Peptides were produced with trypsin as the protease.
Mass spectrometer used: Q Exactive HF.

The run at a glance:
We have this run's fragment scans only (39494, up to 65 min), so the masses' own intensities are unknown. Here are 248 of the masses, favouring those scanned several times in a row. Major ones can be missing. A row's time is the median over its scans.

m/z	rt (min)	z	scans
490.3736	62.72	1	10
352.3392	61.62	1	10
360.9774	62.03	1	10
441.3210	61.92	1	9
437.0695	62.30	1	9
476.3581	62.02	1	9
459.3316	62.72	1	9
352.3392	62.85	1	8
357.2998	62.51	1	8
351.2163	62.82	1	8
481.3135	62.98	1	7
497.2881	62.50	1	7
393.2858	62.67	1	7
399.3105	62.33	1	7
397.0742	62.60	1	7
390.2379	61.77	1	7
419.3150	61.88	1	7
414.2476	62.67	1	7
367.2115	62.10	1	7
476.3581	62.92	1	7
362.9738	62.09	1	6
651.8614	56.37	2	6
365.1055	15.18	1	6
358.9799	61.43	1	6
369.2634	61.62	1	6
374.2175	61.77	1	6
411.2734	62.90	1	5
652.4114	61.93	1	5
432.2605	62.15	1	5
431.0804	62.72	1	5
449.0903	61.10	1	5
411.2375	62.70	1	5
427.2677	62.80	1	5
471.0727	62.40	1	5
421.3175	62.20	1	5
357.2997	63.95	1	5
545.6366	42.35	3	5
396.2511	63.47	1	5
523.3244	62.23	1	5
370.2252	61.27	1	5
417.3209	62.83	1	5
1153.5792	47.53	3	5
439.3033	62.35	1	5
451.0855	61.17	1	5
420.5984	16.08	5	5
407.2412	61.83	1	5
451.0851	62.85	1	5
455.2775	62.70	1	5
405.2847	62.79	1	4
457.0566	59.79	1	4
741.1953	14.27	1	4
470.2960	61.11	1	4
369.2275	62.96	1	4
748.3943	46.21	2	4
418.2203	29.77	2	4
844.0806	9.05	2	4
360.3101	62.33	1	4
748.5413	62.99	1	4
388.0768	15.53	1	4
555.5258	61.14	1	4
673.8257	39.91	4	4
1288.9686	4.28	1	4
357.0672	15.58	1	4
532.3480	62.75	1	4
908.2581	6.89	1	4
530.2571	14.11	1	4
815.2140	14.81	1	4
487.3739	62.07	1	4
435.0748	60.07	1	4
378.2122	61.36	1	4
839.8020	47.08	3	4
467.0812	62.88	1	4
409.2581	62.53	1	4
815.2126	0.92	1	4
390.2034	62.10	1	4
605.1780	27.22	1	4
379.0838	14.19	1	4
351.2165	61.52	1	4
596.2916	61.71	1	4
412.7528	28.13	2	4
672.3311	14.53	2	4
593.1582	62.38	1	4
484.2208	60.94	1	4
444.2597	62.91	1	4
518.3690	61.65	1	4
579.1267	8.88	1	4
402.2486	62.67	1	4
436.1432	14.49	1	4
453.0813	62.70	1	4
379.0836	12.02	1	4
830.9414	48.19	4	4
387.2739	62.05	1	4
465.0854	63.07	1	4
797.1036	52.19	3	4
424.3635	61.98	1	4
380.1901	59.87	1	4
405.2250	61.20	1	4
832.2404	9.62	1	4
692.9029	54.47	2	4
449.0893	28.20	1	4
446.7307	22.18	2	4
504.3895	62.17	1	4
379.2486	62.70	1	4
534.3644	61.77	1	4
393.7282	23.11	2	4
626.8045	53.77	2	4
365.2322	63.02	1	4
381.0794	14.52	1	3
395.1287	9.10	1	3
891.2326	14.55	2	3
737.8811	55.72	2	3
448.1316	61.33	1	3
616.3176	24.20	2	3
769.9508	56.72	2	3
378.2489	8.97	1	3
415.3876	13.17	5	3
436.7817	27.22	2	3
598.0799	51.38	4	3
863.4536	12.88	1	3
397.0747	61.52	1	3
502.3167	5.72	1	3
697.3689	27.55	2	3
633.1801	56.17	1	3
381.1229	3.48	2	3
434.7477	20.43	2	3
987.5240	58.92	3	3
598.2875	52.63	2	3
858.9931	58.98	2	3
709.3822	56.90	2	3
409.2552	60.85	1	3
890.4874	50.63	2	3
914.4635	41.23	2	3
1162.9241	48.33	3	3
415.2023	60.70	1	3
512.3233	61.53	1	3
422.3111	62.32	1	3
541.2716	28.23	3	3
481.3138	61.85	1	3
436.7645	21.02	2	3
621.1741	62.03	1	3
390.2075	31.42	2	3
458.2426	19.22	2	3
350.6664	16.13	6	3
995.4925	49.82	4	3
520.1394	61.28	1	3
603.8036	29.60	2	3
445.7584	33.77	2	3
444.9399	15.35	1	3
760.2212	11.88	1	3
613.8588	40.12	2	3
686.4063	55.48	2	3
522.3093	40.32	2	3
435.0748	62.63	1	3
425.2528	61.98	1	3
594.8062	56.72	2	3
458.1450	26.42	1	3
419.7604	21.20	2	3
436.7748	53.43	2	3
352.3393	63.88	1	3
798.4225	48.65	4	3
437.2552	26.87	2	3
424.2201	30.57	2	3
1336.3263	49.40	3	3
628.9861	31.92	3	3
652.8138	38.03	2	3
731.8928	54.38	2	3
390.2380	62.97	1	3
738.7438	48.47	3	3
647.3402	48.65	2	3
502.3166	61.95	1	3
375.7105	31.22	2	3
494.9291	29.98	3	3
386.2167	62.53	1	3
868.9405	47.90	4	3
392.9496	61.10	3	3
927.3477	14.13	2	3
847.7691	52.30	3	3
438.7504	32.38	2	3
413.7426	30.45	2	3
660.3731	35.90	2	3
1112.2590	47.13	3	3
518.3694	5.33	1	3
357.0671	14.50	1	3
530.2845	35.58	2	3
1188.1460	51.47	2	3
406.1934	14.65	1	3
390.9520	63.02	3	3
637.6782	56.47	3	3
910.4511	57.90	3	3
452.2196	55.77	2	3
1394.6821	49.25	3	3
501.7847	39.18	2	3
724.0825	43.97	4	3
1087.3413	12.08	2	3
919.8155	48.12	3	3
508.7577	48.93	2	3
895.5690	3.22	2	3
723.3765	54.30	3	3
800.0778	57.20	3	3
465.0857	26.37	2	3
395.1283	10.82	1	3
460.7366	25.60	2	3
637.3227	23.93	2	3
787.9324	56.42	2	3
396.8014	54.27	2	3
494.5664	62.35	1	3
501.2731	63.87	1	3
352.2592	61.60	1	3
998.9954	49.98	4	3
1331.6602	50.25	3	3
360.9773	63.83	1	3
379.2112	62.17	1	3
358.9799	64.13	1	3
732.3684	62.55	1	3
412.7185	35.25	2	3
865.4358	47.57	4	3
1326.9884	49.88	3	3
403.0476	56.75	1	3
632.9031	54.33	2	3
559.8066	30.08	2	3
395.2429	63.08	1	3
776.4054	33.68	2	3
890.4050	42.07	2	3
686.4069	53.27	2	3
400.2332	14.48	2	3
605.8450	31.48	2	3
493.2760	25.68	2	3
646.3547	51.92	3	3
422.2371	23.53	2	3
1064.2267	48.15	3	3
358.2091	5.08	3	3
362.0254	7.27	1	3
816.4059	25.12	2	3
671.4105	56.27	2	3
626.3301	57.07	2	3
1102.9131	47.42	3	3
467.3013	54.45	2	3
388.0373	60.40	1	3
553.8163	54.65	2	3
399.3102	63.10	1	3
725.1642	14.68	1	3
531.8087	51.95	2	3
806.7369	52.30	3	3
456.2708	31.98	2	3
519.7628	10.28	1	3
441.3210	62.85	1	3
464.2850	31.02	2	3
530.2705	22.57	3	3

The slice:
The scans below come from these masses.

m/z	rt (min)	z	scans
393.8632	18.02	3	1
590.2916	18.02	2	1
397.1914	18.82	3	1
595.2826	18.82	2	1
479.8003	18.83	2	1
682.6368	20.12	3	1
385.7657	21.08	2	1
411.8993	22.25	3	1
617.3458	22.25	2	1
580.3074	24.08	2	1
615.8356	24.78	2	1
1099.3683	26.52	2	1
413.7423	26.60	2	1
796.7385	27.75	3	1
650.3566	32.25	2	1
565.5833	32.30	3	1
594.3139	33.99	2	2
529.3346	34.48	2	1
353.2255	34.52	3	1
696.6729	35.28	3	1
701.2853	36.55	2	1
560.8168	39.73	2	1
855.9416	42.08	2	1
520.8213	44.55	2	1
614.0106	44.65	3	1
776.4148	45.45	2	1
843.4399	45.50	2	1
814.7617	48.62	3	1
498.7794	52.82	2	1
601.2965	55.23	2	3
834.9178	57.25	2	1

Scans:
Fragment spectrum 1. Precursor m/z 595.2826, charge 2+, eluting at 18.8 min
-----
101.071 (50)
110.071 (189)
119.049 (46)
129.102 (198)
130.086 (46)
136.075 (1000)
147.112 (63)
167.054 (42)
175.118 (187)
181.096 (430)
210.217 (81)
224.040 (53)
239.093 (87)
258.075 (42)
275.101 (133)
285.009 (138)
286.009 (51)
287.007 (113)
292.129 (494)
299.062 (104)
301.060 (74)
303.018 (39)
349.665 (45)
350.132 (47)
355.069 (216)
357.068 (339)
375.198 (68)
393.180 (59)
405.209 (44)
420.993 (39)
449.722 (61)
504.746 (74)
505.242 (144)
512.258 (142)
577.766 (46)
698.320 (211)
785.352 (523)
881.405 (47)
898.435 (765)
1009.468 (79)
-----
Annotation:
  101.071 Q immonium
  110.071 H immonium
  136.075 Y immonium
  175.118 y1+
  275.101 b2-NH3+
  292.129 b2+
  349.665 y6++
  375.198 y3+
  393.180 y7++
  405.209 b3+
  449.722 y8++
  504.746 y9-H2O++
  505.242 y9-NH3++
  512.258 y4+
  698.320 y6+
  785.352 y7+
  881.405 y8-NH3+
  898.435 y8+
  1009.468 y9-NH3+
Candidates:
#1 YQLSGEHAER (0.99)

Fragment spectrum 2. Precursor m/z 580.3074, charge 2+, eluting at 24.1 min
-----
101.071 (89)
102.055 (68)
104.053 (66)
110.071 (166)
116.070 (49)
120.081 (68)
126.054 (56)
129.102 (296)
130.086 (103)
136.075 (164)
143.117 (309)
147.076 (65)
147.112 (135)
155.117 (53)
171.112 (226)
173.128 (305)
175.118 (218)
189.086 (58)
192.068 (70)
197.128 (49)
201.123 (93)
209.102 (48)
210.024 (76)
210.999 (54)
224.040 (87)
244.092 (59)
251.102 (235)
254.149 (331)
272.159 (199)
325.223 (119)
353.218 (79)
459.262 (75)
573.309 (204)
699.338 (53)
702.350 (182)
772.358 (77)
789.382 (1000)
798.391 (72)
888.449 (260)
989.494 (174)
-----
Annotation:
  101.071 Q immonium
  102.055 E immonium
  143.117 a2+
  171.112 b2+
  173.128 internal TV-CO
  175.118 y1+
  201.123 internal TV
  244.092 internal EN
  254.149 b3-H2O+
  272.159 b3+
  353.218 b4-H2O+
  459.262 y4+
  573.309 y5+
  702.350 y6+
  772.358 y7-NH3+
  789.382 y7+
  888.449 y8+
  989.494 y9+
Candidates:
#1 GLTVSENGQVR (0.99)

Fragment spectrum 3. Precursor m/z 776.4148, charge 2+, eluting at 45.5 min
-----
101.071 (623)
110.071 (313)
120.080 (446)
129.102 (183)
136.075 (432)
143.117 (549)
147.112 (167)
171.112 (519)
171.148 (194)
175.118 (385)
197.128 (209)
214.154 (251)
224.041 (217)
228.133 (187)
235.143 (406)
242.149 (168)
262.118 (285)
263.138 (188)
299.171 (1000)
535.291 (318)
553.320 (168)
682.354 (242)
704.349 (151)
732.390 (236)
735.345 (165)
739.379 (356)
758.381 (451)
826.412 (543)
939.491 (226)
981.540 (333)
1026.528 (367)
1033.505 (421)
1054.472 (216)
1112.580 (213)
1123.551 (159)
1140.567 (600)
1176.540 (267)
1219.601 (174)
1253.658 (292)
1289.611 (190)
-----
Annotation:
  101.071 Q immonium
  120.080 F immonium
  129.102 y1-H2O+
  143.117 a2+
  147.112 y1+
  171.112 b2+
  214.154 internal QI-CO
  228.133 internal VQ
  242.149 internal QI
  299.171 b3+
  535.291 y4+
  682.354 y5+
  732.390 y13-NH3++
  739.379 y6+
  826.412 y7+
  939.491 y8+
  1026.528 y9+
  1123.551 y10-NH3+
  1140.567 y10+
  1253.658 y11+
Candidates:
#1 AVQINSLSGFC[+71.0371]LTK (0.90)

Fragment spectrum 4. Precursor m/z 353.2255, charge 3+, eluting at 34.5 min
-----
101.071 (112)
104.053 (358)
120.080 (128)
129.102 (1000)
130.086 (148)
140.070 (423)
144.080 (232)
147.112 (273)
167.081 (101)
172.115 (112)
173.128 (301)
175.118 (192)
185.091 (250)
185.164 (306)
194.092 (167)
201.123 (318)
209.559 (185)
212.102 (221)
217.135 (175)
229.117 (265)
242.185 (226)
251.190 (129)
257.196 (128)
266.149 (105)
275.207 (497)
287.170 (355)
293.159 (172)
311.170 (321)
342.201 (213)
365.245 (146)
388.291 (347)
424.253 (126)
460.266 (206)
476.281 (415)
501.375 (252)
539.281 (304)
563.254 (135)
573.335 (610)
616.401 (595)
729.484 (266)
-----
Annotation:
  101.071 a1+
  129.102 y1-H2O+
  130.086 y1-NH3+
  147.112 y1+
  212.102 b2-H2O+
  251.190 y4++
  257.196 y2-H2O+
  275.207 y2+
  311.170 b3-H2O+
  342.201 internal IDL
  365.245 y6++
  388.291 y3+
  424.253 b4-H2O+
  501.375 y4+
  539.281 b5-H2O+
  616.401 y5+
  729.484 y6+
Candidates:
#1 QTVIDLIKK (0.99)

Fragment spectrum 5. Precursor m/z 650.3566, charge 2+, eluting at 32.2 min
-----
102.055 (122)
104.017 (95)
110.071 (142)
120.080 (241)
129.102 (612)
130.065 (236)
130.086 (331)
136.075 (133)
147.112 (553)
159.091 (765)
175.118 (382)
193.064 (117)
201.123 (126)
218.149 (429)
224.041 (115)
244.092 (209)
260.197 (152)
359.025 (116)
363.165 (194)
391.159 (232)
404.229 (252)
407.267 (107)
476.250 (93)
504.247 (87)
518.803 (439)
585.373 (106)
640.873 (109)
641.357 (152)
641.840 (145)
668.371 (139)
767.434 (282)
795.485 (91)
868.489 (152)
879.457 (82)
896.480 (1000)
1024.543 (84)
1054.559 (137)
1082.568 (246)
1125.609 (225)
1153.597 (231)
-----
Annotation:
  102.055 E immonium
  129.102 y1-H2O+
  130.086 y1-NH3+
  147.112 y1+
  159.091 W immonium
  201.123 y2-NH3+
  218.149 y2+
  404.229 y3+
  641.840 parent-NH3++
  668.371 b6+
  767.434 b7+
  868.489 a8+
  879.457 b8-NH3+
  896.480 b8+
  1054.559 a9+
  1082.568 b9+
  1125.609 a10+
  1153.597 b10+
Candidates:
#1 RPEAITVEWAK (0.99)

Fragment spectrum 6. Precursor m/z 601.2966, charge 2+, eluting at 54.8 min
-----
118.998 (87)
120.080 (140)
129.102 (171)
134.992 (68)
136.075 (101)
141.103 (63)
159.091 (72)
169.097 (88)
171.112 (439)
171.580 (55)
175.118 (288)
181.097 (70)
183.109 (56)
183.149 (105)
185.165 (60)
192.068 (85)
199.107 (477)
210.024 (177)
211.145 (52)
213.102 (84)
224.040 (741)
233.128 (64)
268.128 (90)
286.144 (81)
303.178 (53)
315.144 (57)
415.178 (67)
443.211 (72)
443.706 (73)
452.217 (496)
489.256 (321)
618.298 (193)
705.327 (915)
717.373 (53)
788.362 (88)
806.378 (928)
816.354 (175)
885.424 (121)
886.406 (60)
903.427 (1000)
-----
Annotation: no ion series assigned
Candidates: no reliable match

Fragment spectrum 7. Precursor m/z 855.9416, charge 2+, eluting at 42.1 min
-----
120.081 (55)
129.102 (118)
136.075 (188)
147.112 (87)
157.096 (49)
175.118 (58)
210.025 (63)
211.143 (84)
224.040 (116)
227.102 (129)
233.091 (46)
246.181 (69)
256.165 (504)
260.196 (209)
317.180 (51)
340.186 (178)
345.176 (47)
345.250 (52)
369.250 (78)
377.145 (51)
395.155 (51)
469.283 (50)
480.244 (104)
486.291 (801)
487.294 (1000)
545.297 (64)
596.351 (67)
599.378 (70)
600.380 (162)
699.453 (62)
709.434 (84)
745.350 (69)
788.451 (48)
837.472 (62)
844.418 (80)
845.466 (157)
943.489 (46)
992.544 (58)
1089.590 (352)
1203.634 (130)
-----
Annotation: no ion series assigned
Candidates: no peptide assigned

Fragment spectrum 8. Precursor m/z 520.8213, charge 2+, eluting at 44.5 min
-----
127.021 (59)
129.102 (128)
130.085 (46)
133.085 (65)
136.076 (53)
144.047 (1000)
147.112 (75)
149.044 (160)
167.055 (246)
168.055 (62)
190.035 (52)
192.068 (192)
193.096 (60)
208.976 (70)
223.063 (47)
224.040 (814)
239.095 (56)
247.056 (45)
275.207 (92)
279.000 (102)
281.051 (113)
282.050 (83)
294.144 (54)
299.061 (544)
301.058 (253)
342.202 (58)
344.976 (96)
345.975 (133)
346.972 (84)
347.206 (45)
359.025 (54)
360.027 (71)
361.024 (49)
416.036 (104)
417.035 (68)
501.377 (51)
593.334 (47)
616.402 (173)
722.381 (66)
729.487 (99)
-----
Relative to scan 4, this peptide measures about 17.03 Da lighter. The peaks in common include scan 4's y1+, y2+, y4+, y5+ and y6+.
Annotation:
  129.102 y1-H2O+
  130.085 y1-NH3+
  147.112 y1+
  275.207 y2+
  294.144 b3-H2O+
  501.377 y4+
  616.402 y5+
  729.487 y6+
Candidates:
#1 (pyro)-QTVIDLIKK (0.90)

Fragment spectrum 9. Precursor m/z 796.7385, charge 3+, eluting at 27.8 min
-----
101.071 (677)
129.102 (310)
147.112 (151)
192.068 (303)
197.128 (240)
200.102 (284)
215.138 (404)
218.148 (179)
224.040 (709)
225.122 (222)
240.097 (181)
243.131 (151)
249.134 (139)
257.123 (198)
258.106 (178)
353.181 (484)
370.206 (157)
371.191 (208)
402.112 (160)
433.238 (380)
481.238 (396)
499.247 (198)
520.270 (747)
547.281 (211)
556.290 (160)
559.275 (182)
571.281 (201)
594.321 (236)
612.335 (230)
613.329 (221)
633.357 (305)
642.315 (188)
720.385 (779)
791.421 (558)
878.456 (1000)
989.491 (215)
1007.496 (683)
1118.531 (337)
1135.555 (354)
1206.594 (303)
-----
Annotation:
  101.071 Q immonium
  129.102 y1-H2O+
  147.112 y1+
  200.102 internal QA
  215.138 a2+
  218.148 y2+
  225.122 b2-H2O+
  240.097 internal QE-H2O
  243.131 b2+
  257.123 internal QQ
  258.106 internal QE
  353.181 b3-H2O+
  370.206 internal LQQ
  371.191 b3+
  433.238 y4+
  481.238 b4-H2O+
  499.247 b4+
  520.270 y5+
  547.281 b9-H2O++
  556.290 b9++
  559.275 y11-H2O++
  594.321 b5-H2O+
  612.335 b5+
  633.357 y6+
  720.385 y7+
  791.421 y8+
  878.456 y9+
  989.491 y10-H2O+
  1007.496 y10+
  1118.531 y11-NH3+
  1135.555 y11+
  1206.594 y12+
Candidates:
#1 ELQQLKDQQAAQESASLSSQAK (0.99)

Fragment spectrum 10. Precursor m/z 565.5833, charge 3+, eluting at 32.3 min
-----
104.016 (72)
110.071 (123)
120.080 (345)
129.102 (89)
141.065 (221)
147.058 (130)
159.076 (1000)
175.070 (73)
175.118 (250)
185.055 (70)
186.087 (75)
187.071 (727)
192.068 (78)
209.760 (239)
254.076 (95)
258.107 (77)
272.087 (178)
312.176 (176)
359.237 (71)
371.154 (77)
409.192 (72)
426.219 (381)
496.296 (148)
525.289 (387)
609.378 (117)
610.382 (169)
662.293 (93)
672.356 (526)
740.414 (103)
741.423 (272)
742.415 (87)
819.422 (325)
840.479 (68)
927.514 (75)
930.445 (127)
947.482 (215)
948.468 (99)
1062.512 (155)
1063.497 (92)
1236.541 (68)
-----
Annotation:
  110.071 H immonium
  120.080 F immonium
  159.076 a2+
  175.118 y1+
  186.087 internal AN
  187.071 b2+
  258.107 b3+
  312.176 y2+
  409.192 y3-NH3+
  426.219 y3+
  525.289 y4+
  662.293 y10++
  672.356 y5+
  819.422 y6+
  930.445 y7-NH3+
  947.482 y7+
  1062.512 y8+
  1236.541 y9+
Candidates:
#1 DAANSC[+71.0371]DQFFVNHR (0.90)

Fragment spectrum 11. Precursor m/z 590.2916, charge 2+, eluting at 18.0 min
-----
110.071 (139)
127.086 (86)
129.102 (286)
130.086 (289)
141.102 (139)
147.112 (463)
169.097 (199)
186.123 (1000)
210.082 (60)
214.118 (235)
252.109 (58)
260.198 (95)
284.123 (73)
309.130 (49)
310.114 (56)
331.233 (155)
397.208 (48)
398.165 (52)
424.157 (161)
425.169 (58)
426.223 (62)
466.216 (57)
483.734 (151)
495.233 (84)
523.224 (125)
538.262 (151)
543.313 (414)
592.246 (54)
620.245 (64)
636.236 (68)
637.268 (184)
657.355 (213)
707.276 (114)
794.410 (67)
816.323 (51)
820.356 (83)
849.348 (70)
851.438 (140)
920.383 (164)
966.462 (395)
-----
Annotation:
  110.071 H immonium
  129.102 y1-H2O+
  130.086 y1-NH3+
  147.112 y1+
  186.123 a2+
  214.118 b2+
  252.109 internal HN
  260.198 y2+
  284.123 internal PDA
  309.130 internal GHN
  310.114 internal DGH
  331.233 y3+
  397.208 internal PDAI
  398.165 internal NPDA
  424.157 internal DGHN
  426.223 y8++
  483.734 y9++
  495.233 a5+
  523.224 b5+
  543.313 y5+
  620.245 b6-NH3+
  637.268 b6+
  657.355 y6+
  794.410 y7+
  849.348 b8+
  851.438 y8+
  920.383 b9+
  966.462 y9+
Candidates:
#1 NVDGHNPDAIK (0.99)

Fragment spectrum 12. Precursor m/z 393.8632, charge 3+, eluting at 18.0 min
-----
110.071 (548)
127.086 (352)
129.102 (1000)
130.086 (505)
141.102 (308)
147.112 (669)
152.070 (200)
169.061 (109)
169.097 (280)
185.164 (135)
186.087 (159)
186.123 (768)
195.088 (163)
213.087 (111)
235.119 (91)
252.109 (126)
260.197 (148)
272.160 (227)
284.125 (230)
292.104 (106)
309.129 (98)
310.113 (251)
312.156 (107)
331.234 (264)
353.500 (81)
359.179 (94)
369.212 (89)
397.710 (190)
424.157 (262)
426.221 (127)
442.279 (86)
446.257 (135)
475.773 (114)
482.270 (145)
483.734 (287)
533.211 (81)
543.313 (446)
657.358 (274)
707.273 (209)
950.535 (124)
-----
The same neutral mass as scan 11, at another charge and at about the same time. Shared peaks include that scan's y1+, y2+, y3+, y5+, y6+, y8++ and y9++.
Annotation:
  110.071 H immonium
  129.102 y1-H2O+
  130.086 y1-NH3+
  147.112 y1+
  186.123 a2+
  195.088 internal GH
  213.087 internal PD
  252.109 internal HN
  260.197 y2+
  272.160 y5++
  284.125 internal PDA
  309.129 internal GHN
  310.113 internal DGH
  331.234 y3+
  397.710 y7++
  424.157 internal DGHN
  426.221 y8++
  446.257 y4+
  483.734 y9++
  543.313 y5+
  657.358 y6+
Candidates:
#1 NVDGHNPDAIK (0.99)

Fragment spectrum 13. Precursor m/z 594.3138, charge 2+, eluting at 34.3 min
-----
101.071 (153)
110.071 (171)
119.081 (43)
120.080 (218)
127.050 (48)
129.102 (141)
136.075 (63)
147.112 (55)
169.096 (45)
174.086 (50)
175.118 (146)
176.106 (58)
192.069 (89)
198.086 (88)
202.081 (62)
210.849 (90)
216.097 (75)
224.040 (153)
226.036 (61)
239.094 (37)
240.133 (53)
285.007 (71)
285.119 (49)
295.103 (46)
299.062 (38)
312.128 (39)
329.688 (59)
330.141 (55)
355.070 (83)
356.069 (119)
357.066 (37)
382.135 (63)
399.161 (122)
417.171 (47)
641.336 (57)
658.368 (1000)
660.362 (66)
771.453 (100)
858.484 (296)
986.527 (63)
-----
Annotation:
  101.071 Q immonium
  169.096 internal PA
  174.086 a2+
  175.118 y1+
  198.086 internal SQ-H2O
  202.081 b2+
  216.097 internal SQ
  240.133 internal PAA
  312.128 b3-H2O+
  329.688 y6++
  330.141 b3+
  399.161 b4-H2O+
  417.171 b4+
  641.336 y6-NH3+
  658.368 y6+
  771.453 y7+
  858.484 y8+
Candidates:
#1 NSQSIPAAMLR (0.99)

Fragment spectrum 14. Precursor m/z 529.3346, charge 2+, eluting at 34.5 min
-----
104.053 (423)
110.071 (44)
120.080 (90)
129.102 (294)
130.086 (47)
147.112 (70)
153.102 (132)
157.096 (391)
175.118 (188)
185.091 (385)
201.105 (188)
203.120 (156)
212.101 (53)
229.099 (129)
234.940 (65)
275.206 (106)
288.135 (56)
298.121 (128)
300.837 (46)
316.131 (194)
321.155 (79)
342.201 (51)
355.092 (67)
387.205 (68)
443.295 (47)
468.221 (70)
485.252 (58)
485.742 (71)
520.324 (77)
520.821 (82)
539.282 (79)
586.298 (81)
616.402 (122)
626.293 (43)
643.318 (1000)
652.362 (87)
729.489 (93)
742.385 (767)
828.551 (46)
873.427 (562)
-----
Same neutral mass as scan 4, in a different charge state and at about the same time. The peaks in common include scan 4's y1+, y2+, y5+ and y6+.
Annotation:
  129.102 y1-H2O+
  130.086 y1-NH3+
  147.112 y1+
  212.101 b2-H2O+
  275.206 y2+
  520.324 parent-H2O++
  520.821 parent-NH3++
  539.282 b5-H2O+
  616.402 y5+
  652.362 b6-H2O+
  729.489 y6+
  828.551 y7+
Candidates:
#1 QTVIDLIKK (0.90)
Probable second peptide in the scan: SPMVGTFYR (2+, m/z 529.26): y1+ 175.118, b2+ 185.091, b3+ 316.131, y3+ 485.252, y4+ 586.298, y5+ 643.318, y6+ 742.385, y7+ 873.427

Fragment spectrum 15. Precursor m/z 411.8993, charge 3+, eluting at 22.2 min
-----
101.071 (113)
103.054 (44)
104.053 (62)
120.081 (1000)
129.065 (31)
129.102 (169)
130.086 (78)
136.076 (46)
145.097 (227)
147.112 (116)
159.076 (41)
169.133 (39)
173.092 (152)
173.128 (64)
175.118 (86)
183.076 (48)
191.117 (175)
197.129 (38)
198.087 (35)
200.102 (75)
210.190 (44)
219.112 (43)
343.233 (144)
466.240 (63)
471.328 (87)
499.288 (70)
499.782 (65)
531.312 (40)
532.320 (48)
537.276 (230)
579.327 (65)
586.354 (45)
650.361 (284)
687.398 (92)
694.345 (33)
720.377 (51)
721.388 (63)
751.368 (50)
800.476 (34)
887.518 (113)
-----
Annotation:
  101.071 Q immonium
  120.081 F immonium
  129.102 y1-H2O+
  130.086 y1-NH3+
  147.112 y1+
  169.133 internal PV-CO
  191.117 a2+
  197.129 internal PV
  200.102 internal AQ
  219.112 b2+
  343.233 y3+
  471.328 y4+
  499.288 y9-H2O++
  499.782 y9-NH3++
  586.354 y5+
  687.398 y6+
  887.518 y8+
Candidates:
#1 FAQSLTDKPVK (0.99)

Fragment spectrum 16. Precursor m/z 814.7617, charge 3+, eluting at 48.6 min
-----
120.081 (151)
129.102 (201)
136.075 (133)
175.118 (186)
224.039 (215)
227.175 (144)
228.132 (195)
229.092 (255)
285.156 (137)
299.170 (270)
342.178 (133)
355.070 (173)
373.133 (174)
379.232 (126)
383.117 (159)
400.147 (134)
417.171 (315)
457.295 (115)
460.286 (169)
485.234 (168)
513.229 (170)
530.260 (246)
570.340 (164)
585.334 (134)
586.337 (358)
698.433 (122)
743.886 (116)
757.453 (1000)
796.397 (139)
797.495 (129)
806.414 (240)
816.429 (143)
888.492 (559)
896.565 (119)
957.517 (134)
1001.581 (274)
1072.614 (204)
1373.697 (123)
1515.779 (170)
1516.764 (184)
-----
Annotation:
  129.102 y1-H2O+
  227.175 internal II
  228.132 internal NI
  229.092 internal NN
  285.156 internal NAV
  299.170 internal INA
  342.178 internal NNI
  373.133 internal AADD
  379.232 y7++
  400.147 b4-NH3+
  417.171 b4+
  460.286 y4+
  513.229 b5-NH3+
  530.260 b5+
  757.453 y7+
  888.492 y8+
  1001.581 y9+
  1072.614 y10+
  1373.697 y13+
  1515.779 y15+
Candidates:
#1 STNNIINAVAADDAAIMPSIANKK (0.90)

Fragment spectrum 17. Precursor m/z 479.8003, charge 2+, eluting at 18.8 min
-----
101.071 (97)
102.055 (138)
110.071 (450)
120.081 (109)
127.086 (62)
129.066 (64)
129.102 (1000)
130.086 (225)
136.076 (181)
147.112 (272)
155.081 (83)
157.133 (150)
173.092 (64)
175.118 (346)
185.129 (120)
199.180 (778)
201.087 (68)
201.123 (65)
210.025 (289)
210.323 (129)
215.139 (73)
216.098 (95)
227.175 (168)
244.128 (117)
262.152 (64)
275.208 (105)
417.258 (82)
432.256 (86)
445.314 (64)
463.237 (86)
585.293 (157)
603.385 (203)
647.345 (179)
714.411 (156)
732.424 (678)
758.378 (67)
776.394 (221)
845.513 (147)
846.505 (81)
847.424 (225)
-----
Annotation:
  102.055 E immonium
  129.102 y1-H2O+
  130.086 y1-NH3+
  147.112 y1+
  199.180 a2+
  216.098 internal SAG
  227.175 b2+
  275.208 y2+
  445.314 y4+
  603.385 y6+
  714.411 y7-H2O+
  732.424 y7+
  845.513 y8+
Candidates:
#1 IIESAGLKK (0.99)
Probable second peptide in the scan: IAESQGISR (2+, m/z 480.76): y1+ 175.118, b2+ 185.129, y2+ 262.152, y4+ 432.256, y6+ 647.345, y7+ 776.394, y8+ 847.424

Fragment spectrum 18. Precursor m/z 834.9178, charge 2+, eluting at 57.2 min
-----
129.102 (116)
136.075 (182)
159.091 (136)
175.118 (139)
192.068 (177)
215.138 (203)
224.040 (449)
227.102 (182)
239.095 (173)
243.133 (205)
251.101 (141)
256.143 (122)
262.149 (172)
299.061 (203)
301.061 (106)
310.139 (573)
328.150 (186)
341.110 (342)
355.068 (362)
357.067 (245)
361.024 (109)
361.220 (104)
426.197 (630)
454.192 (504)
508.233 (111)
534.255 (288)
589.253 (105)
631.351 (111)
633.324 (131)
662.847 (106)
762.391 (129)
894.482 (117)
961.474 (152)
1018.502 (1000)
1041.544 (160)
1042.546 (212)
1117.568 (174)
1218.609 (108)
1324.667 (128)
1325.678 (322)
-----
Annotation:
  175.118 y1+
  262.149 y2+
  310.139 internal PET-H2O
  328.150 internal PET
  361.220 y3+
  534.255 b5-H2O+
  631.351 y6+
  633.324 b6-H2O+
  762.391 y7+
  961.474 y9+
  1018.502 y10+
  1117.568 y11+
  1218.609 y12+
Candidates:
#1 (pyro)-QLPETVGQAMQAAVSR (0.90)

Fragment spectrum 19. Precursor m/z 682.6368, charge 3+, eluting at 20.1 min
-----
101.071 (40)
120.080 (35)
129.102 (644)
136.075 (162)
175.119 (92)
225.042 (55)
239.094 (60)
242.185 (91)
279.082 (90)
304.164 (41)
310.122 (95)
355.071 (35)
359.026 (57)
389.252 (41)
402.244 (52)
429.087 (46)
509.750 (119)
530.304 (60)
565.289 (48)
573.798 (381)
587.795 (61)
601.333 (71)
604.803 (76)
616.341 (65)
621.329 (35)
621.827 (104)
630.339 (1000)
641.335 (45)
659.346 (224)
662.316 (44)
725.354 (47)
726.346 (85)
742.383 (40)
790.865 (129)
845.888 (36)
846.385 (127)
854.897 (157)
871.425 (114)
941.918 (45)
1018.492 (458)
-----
Annotation:
  101.071 Q immonium
  136.075 Y immonium
  175.119 y1+
  310.122 a2+
  604.803 y10++
  662.316 y11++
  726.346 y12++
  790.865 y13++
  845.888 y14-H2O++
  846.385 y14-NH3++
  854.897 y14++
  941.918 y15++
Candidates:
#1 YC[+71.0371]QEQDEATQRPYTSR (0.90)

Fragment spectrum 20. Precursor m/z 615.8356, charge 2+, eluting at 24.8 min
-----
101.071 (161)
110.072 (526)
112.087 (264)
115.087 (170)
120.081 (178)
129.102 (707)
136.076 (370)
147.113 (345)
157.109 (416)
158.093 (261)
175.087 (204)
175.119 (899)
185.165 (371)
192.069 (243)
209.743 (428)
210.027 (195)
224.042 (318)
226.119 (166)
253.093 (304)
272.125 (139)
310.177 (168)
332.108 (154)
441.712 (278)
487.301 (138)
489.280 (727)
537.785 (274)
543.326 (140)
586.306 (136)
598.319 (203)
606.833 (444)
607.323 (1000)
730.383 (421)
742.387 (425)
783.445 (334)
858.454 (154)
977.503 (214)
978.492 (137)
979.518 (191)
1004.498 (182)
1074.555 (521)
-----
Annotation:
  112.087 R-NH3 immonium
  136.076 Y immonium
  157.109 y1-H2O+
  158.093 y1-NH3+
  175.119 y1+
  489.280 y5+
  537.785 y10++
  606.833 parent-H2O++
  607.323 parent-NH3++
  742.387 b6+
  977.503 y9+
  1074.555 y10+
Candidates:
#1 RPPLYDSVGAR (0.90)

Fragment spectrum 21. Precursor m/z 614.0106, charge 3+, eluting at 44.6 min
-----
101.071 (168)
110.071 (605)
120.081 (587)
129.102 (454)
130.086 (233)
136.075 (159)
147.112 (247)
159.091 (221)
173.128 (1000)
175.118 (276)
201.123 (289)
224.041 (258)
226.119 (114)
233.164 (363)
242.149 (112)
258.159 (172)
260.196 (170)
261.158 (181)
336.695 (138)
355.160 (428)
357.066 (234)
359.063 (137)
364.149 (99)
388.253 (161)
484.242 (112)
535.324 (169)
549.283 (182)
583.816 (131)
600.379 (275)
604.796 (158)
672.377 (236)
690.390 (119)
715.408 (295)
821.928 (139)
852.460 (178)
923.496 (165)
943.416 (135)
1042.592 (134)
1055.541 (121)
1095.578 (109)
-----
Annotation:
  110.071 H immonium
  120.081 F immonium
  129.102 y1-H2O+
  130.086 y1-NH3+
  147.112 y1+
  233.164 a2+
  242.149 internal AGL
  260.196 y2+
  261.158 b2+
  336.695 y6++
  388.253 y4+
  535.324 y5+
  672.377 y6+
  690.390 y13++
  1042.592 y10+
  1055.541 b10+
Candidates:
#1 IFEAHSITGVIHFAGLK (0.99)

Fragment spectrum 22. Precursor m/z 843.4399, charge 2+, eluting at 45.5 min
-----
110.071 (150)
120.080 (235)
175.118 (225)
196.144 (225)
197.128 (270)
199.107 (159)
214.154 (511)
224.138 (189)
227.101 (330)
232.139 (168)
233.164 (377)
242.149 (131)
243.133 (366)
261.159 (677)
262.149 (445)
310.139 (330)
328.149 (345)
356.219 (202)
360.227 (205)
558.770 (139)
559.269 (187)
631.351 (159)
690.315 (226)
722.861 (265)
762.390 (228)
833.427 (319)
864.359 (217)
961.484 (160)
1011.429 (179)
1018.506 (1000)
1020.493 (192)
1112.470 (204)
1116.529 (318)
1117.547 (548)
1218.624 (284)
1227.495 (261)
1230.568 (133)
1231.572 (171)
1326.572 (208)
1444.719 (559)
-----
Compared with scan 18, this peptide measures about 17.04 Da heavier. Shared peaks include that scan's y1+, y2+, y6+, y7+, y9+, y10+ and y12+.
Annotation:
  175.118 y1+
  214.154 a2+
  224.138 b2-H2O+
  242.149 b2+
  262.149 y2+
  310.139 internal PET-H2O
  328.149 internal PET
  631.351 y6+
  722.861 y14++
  762.390 y7+
  833.427 y8+
  961.484 y9+
  1018.506 y10+
  1218.624 y12+
  1444.719 y14+
Candidates:
#1 QLPETVGQAMQAAVSR (0.90)

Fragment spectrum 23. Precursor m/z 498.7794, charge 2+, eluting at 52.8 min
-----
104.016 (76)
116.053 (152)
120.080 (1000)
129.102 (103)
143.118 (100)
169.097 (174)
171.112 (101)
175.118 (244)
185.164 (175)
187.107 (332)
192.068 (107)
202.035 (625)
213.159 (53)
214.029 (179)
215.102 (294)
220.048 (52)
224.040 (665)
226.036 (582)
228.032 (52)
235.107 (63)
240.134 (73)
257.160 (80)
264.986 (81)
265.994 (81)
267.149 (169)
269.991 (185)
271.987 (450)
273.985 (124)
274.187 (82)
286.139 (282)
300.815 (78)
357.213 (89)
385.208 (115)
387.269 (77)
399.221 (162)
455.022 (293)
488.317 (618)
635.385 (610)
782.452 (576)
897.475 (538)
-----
Annotation:
  120.080 F immonium
  175.118 y1+
  185.164 internal LV-CO
  187.107 a2+
  213.159 internal LV
  215.102 b2+
  257.160 y2-NH3+
  274.187 y2+
  387.269 y3+
  488.317 y4+
  635.385 y5+
  782.452 y6+
  897.475 y7+
Candidates:
#1 VDFFTLVR (0.99)

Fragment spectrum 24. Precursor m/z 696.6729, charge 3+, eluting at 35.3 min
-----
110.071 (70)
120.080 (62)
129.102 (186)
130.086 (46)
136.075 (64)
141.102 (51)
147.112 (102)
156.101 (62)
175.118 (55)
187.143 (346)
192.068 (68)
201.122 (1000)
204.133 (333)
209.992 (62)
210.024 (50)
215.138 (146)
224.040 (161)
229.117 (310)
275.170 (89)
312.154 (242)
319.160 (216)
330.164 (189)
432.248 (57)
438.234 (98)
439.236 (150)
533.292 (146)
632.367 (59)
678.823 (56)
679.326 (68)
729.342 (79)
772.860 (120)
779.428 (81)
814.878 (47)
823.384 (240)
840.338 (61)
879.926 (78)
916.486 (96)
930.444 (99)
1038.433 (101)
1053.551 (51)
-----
Annotation:
  110.071 H immonium
  120.080 F immonium
  129.102 y1-H2O+
  130.086 y1-NH3+
  147.112 y1+
  187.143 internal IT-CO
  201.122 a2+
  204.133 y2+
  215.138 internal IT
  229.117 b2+
  312.154 b3-H2O+
  319.160 y3+
  330.164 b3+
  432.248 y4+
  533.292 y5+
  632.367 y6+
  678.823 y11++
  679.326 y11++ iso1
  729.342 y12++
  772.860 y13++
  779.428 y7+
  814.878 y14-NH3++
  823.384 y14++
  879.926 y15++
  916.486 y8+
  930.444 y16++
  1053.551 y9+
Candidates:
#1 DITLTSTC[+71.0371]EHHFVTIDGK (0.90)

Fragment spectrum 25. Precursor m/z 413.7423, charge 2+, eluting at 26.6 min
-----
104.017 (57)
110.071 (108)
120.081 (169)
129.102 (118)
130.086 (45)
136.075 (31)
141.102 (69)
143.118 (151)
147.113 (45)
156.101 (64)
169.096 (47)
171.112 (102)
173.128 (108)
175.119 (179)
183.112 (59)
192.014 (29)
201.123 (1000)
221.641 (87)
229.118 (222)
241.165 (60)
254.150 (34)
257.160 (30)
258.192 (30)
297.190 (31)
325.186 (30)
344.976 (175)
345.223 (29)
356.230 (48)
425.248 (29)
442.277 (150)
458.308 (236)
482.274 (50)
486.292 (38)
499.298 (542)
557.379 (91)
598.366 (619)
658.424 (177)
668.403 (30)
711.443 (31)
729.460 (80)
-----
Annotation:
  141.102 internal PA-CO
  143.118 internal AV-CO
  169.096 internal PA
  171.112 internal AV
  175.119 y1+
  201.123 a2+
  221.641 y4++
  229.118 b2+
  254.150 internal VGP
  257.160 y2-NH3+
  325.186 internal VGPA
  345.223 y3+
  356.230 y7++
  425.248 y4-NH3+
  442.277 y4+
  482.274 y5-NH3+
  499.298 y5+
  598.366 y6+
  711.443 y7+
Candidates:
#1 DIVGPAVR (0.99)

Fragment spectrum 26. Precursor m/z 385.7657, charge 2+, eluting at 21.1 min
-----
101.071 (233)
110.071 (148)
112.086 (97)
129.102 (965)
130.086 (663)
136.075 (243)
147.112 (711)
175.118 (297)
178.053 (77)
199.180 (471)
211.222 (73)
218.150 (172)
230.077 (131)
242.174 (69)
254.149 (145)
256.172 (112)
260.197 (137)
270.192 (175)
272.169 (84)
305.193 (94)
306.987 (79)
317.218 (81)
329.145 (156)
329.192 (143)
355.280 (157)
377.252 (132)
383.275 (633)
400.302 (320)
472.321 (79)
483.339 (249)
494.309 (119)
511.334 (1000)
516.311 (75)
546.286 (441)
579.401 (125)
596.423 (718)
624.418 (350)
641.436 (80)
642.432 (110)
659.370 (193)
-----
Annotation:
  112.086 R-NH3 immonium
  129.102 y1-H2O+
  130.086 y1-NH3+
  147.112 y1+
  256.172 b5++
  260.197 y2+
  270.192 b2+
  317.218 y3+
  377.252 parent-NH3++
  483.339 a5+
  494.309 b5-NH3+
  511.334 b5+
  596.423 a6+
  624.418 b6+
Candidates:
#1 RLALGLK (0.85)

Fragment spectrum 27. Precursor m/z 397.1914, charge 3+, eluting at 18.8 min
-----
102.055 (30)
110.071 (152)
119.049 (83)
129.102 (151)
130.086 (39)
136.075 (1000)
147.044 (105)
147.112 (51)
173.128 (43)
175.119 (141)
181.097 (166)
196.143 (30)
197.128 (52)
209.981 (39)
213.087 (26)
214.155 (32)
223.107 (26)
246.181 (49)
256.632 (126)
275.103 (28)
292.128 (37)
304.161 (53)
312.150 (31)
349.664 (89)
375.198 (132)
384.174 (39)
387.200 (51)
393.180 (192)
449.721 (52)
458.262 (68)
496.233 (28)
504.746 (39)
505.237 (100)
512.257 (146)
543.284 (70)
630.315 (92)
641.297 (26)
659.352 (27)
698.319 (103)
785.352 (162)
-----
The same neutral mass as scan 1, in a different charge state and at about the same time. Shared peaks include scan 1's y1+, y3+, y4+, y6+, y6++, y7+, y7++ and y8++.
Annotation:
  102.055 E immonium
  110.071 H immonium
  136.075 Y immonium
  175.119 y1+
  256.632 y4++
  275.103 b2-NH3+
  292.128 b2+
  304.161 y2+
  312.150 y5-H2O++
  349.664 y6++
  375.198 y3+
  384.174 y7-H2O++
  387.200 b3-H2O+
  393.180 y7++
  449.721 y8++
  504.746 y9-H2O++
  505.237 y9-NH3++
  512.257 y4+
  641.297 y5+
  698.319 y6+
  785.352 y7+
Candidates:
#1 YQLSGEHAER (0.99)

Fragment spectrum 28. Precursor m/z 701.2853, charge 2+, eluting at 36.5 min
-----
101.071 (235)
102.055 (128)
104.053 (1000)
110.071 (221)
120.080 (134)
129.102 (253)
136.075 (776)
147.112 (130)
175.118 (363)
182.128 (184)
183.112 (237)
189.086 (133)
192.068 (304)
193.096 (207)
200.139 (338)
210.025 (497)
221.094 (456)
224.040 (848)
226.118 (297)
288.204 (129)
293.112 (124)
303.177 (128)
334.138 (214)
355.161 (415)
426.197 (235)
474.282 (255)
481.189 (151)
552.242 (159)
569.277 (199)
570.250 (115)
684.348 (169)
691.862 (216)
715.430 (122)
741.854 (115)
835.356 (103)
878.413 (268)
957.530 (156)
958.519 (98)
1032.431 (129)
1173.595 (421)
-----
Annotation:
  101.071 Q immonium
  102.055 E immonium
  104.053 M immonium
  136.075 Y immonium
  189.086 b2+
  221.094 y2+
  334.138 b3-H2O+
  355.161 internal EPQ
  426.197 internal PQEA
  481.189 b4+
  570.250 internal PQEAGS
  835.356 b7+
  1032.431 b10-H2O+
Candidates:
#1 TSYEPQEAGSMMA (0.80)

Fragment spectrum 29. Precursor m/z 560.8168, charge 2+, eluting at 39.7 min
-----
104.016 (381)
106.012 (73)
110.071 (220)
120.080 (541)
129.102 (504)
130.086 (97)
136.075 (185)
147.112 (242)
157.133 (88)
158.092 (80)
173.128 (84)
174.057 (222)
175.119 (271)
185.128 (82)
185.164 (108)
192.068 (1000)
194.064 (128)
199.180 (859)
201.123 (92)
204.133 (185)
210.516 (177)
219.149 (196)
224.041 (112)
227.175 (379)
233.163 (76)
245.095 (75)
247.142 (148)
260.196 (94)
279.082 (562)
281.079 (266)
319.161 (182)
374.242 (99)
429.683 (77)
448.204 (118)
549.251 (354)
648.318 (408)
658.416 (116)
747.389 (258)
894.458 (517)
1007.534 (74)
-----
Annotation:
  120.080 F immonium
  129.102 y1-H2O+
  130.086 y1-NH3+
  147.112 y1+
  173.128 internal VT-CO
  199.180 a2+
  201.123 internal VT
  204.133 y2+
  219.149 internal FV-CO
  227.175 b2+
  247.142 internal FV
  319.161 y3+
  374.242 b3+
  448.204 y4+
  549.251 y5+
  648.318 y6+
  747.389 y7+
  894.458 y8+
  1007.534 y9+
Candidates:
#1 IIFVVTEDGK (0.99)

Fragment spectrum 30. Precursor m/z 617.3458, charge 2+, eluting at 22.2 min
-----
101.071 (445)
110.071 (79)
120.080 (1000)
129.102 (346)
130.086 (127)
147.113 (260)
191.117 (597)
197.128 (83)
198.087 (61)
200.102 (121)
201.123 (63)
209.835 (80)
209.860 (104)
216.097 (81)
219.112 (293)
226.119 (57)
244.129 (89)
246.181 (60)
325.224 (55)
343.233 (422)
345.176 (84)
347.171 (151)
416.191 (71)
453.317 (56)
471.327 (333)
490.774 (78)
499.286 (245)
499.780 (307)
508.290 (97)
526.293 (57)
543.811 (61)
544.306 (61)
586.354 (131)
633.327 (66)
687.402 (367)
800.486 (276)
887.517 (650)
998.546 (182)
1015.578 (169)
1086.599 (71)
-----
The same neutral mass as scan 15, in a different charge state and at about the same time. The peaks in common include that scan's b2+, y1+, y3+, y4+, y5+, y6+ and y8+.
Annotation:
  101.071 Q immonium
  120.080 F immonium
  129.102 y1-H2O+
  130.086 y1-NH3+
  147.113 y1+
  191.117 a2+
  197.128 internal PV
  198.087 internal QS-H2O
  200.102 internal AQ
  201.123 internal SL
  216.097 internal QS
  219.112 b2+
  244.129 internal DK
  246.181 y2+
  325.224 y3-H2O+
  343.233 y3+
  345.176 internal TDK
  347.171 b3+
  416.191 b4-H2O+
  453.317 y4-H2O+
  471.327 y4+
  499.286 y9-H2O++
  499.780 y9-NH3++
  508.290 y9++
  543.811 y10++
  586.354 y5+
  687.402 y6+
  800.486 y7+
  887.517 y8+
  998.546 y9-NH3+
  1015.578 y9+
Candidates:
#1 FAQSLTDKPVK (0.99)

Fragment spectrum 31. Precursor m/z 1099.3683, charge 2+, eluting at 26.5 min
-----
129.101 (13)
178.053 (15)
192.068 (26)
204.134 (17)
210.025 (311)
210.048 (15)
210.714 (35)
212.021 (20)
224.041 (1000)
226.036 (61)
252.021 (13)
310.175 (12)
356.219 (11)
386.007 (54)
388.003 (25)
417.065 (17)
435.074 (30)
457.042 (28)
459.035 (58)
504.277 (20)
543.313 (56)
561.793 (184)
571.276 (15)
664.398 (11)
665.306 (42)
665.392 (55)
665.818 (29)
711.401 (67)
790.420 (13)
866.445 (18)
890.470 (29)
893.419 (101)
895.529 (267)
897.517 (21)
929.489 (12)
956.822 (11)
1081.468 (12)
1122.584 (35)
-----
Annotation: no ion series assigned
Candidates: no reliable match

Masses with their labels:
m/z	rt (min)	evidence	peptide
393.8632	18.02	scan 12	NVDGHNPDAIK
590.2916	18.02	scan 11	NVDGHNPDAIK
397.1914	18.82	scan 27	YQLSGEHAER
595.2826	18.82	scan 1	YQLSGEHAER
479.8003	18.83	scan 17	IIESAGLKK
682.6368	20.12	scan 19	YC[+71.0371]QEQDEATQRPYTSR
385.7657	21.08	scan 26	RLALGLK
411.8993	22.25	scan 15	FAQSLTDKPVK
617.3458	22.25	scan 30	FAQSLTDKPVK
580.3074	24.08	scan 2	GLTVSENGQVR
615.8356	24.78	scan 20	RPPLYDSVGAR
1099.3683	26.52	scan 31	unknown
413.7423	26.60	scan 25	DIVGPAVR
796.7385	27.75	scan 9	ELQQLKDQQAAQESASLSSQAK
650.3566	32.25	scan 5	RPEAITVEWAK
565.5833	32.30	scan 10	DAANSC[+71.0371]DQFFVNHR
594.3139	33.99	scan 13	NSQSIPAAMLR
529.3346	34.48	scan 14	QTVIDLIKK
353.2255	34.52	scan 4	QTVIDLIKK
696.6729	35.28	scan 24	DITLTSTC[+71.0371]EHHFVTIDGK
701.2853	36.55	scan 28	TSYEPQEAGSMMA (uncertain)
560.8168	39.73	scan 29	IIFVVTEDGK
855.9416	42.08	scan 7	unknown
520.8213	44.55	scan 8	(pyro)-QTVIDLIKK
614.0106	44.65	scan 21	IFEAHSITGVIHFAGLK
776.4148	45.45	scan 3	AVQINSLSGFC[+71.0371]LTK
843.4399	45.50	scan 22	QLPETVGQAMQAAVSR
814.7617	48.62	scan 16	STNNIINAVAADDAAIMPSIANKK
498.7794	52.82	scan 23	VDFFTLVR
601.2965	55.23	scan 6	unknown
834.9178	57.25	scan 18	(pyro)-QLPETVGQAMQAAVSR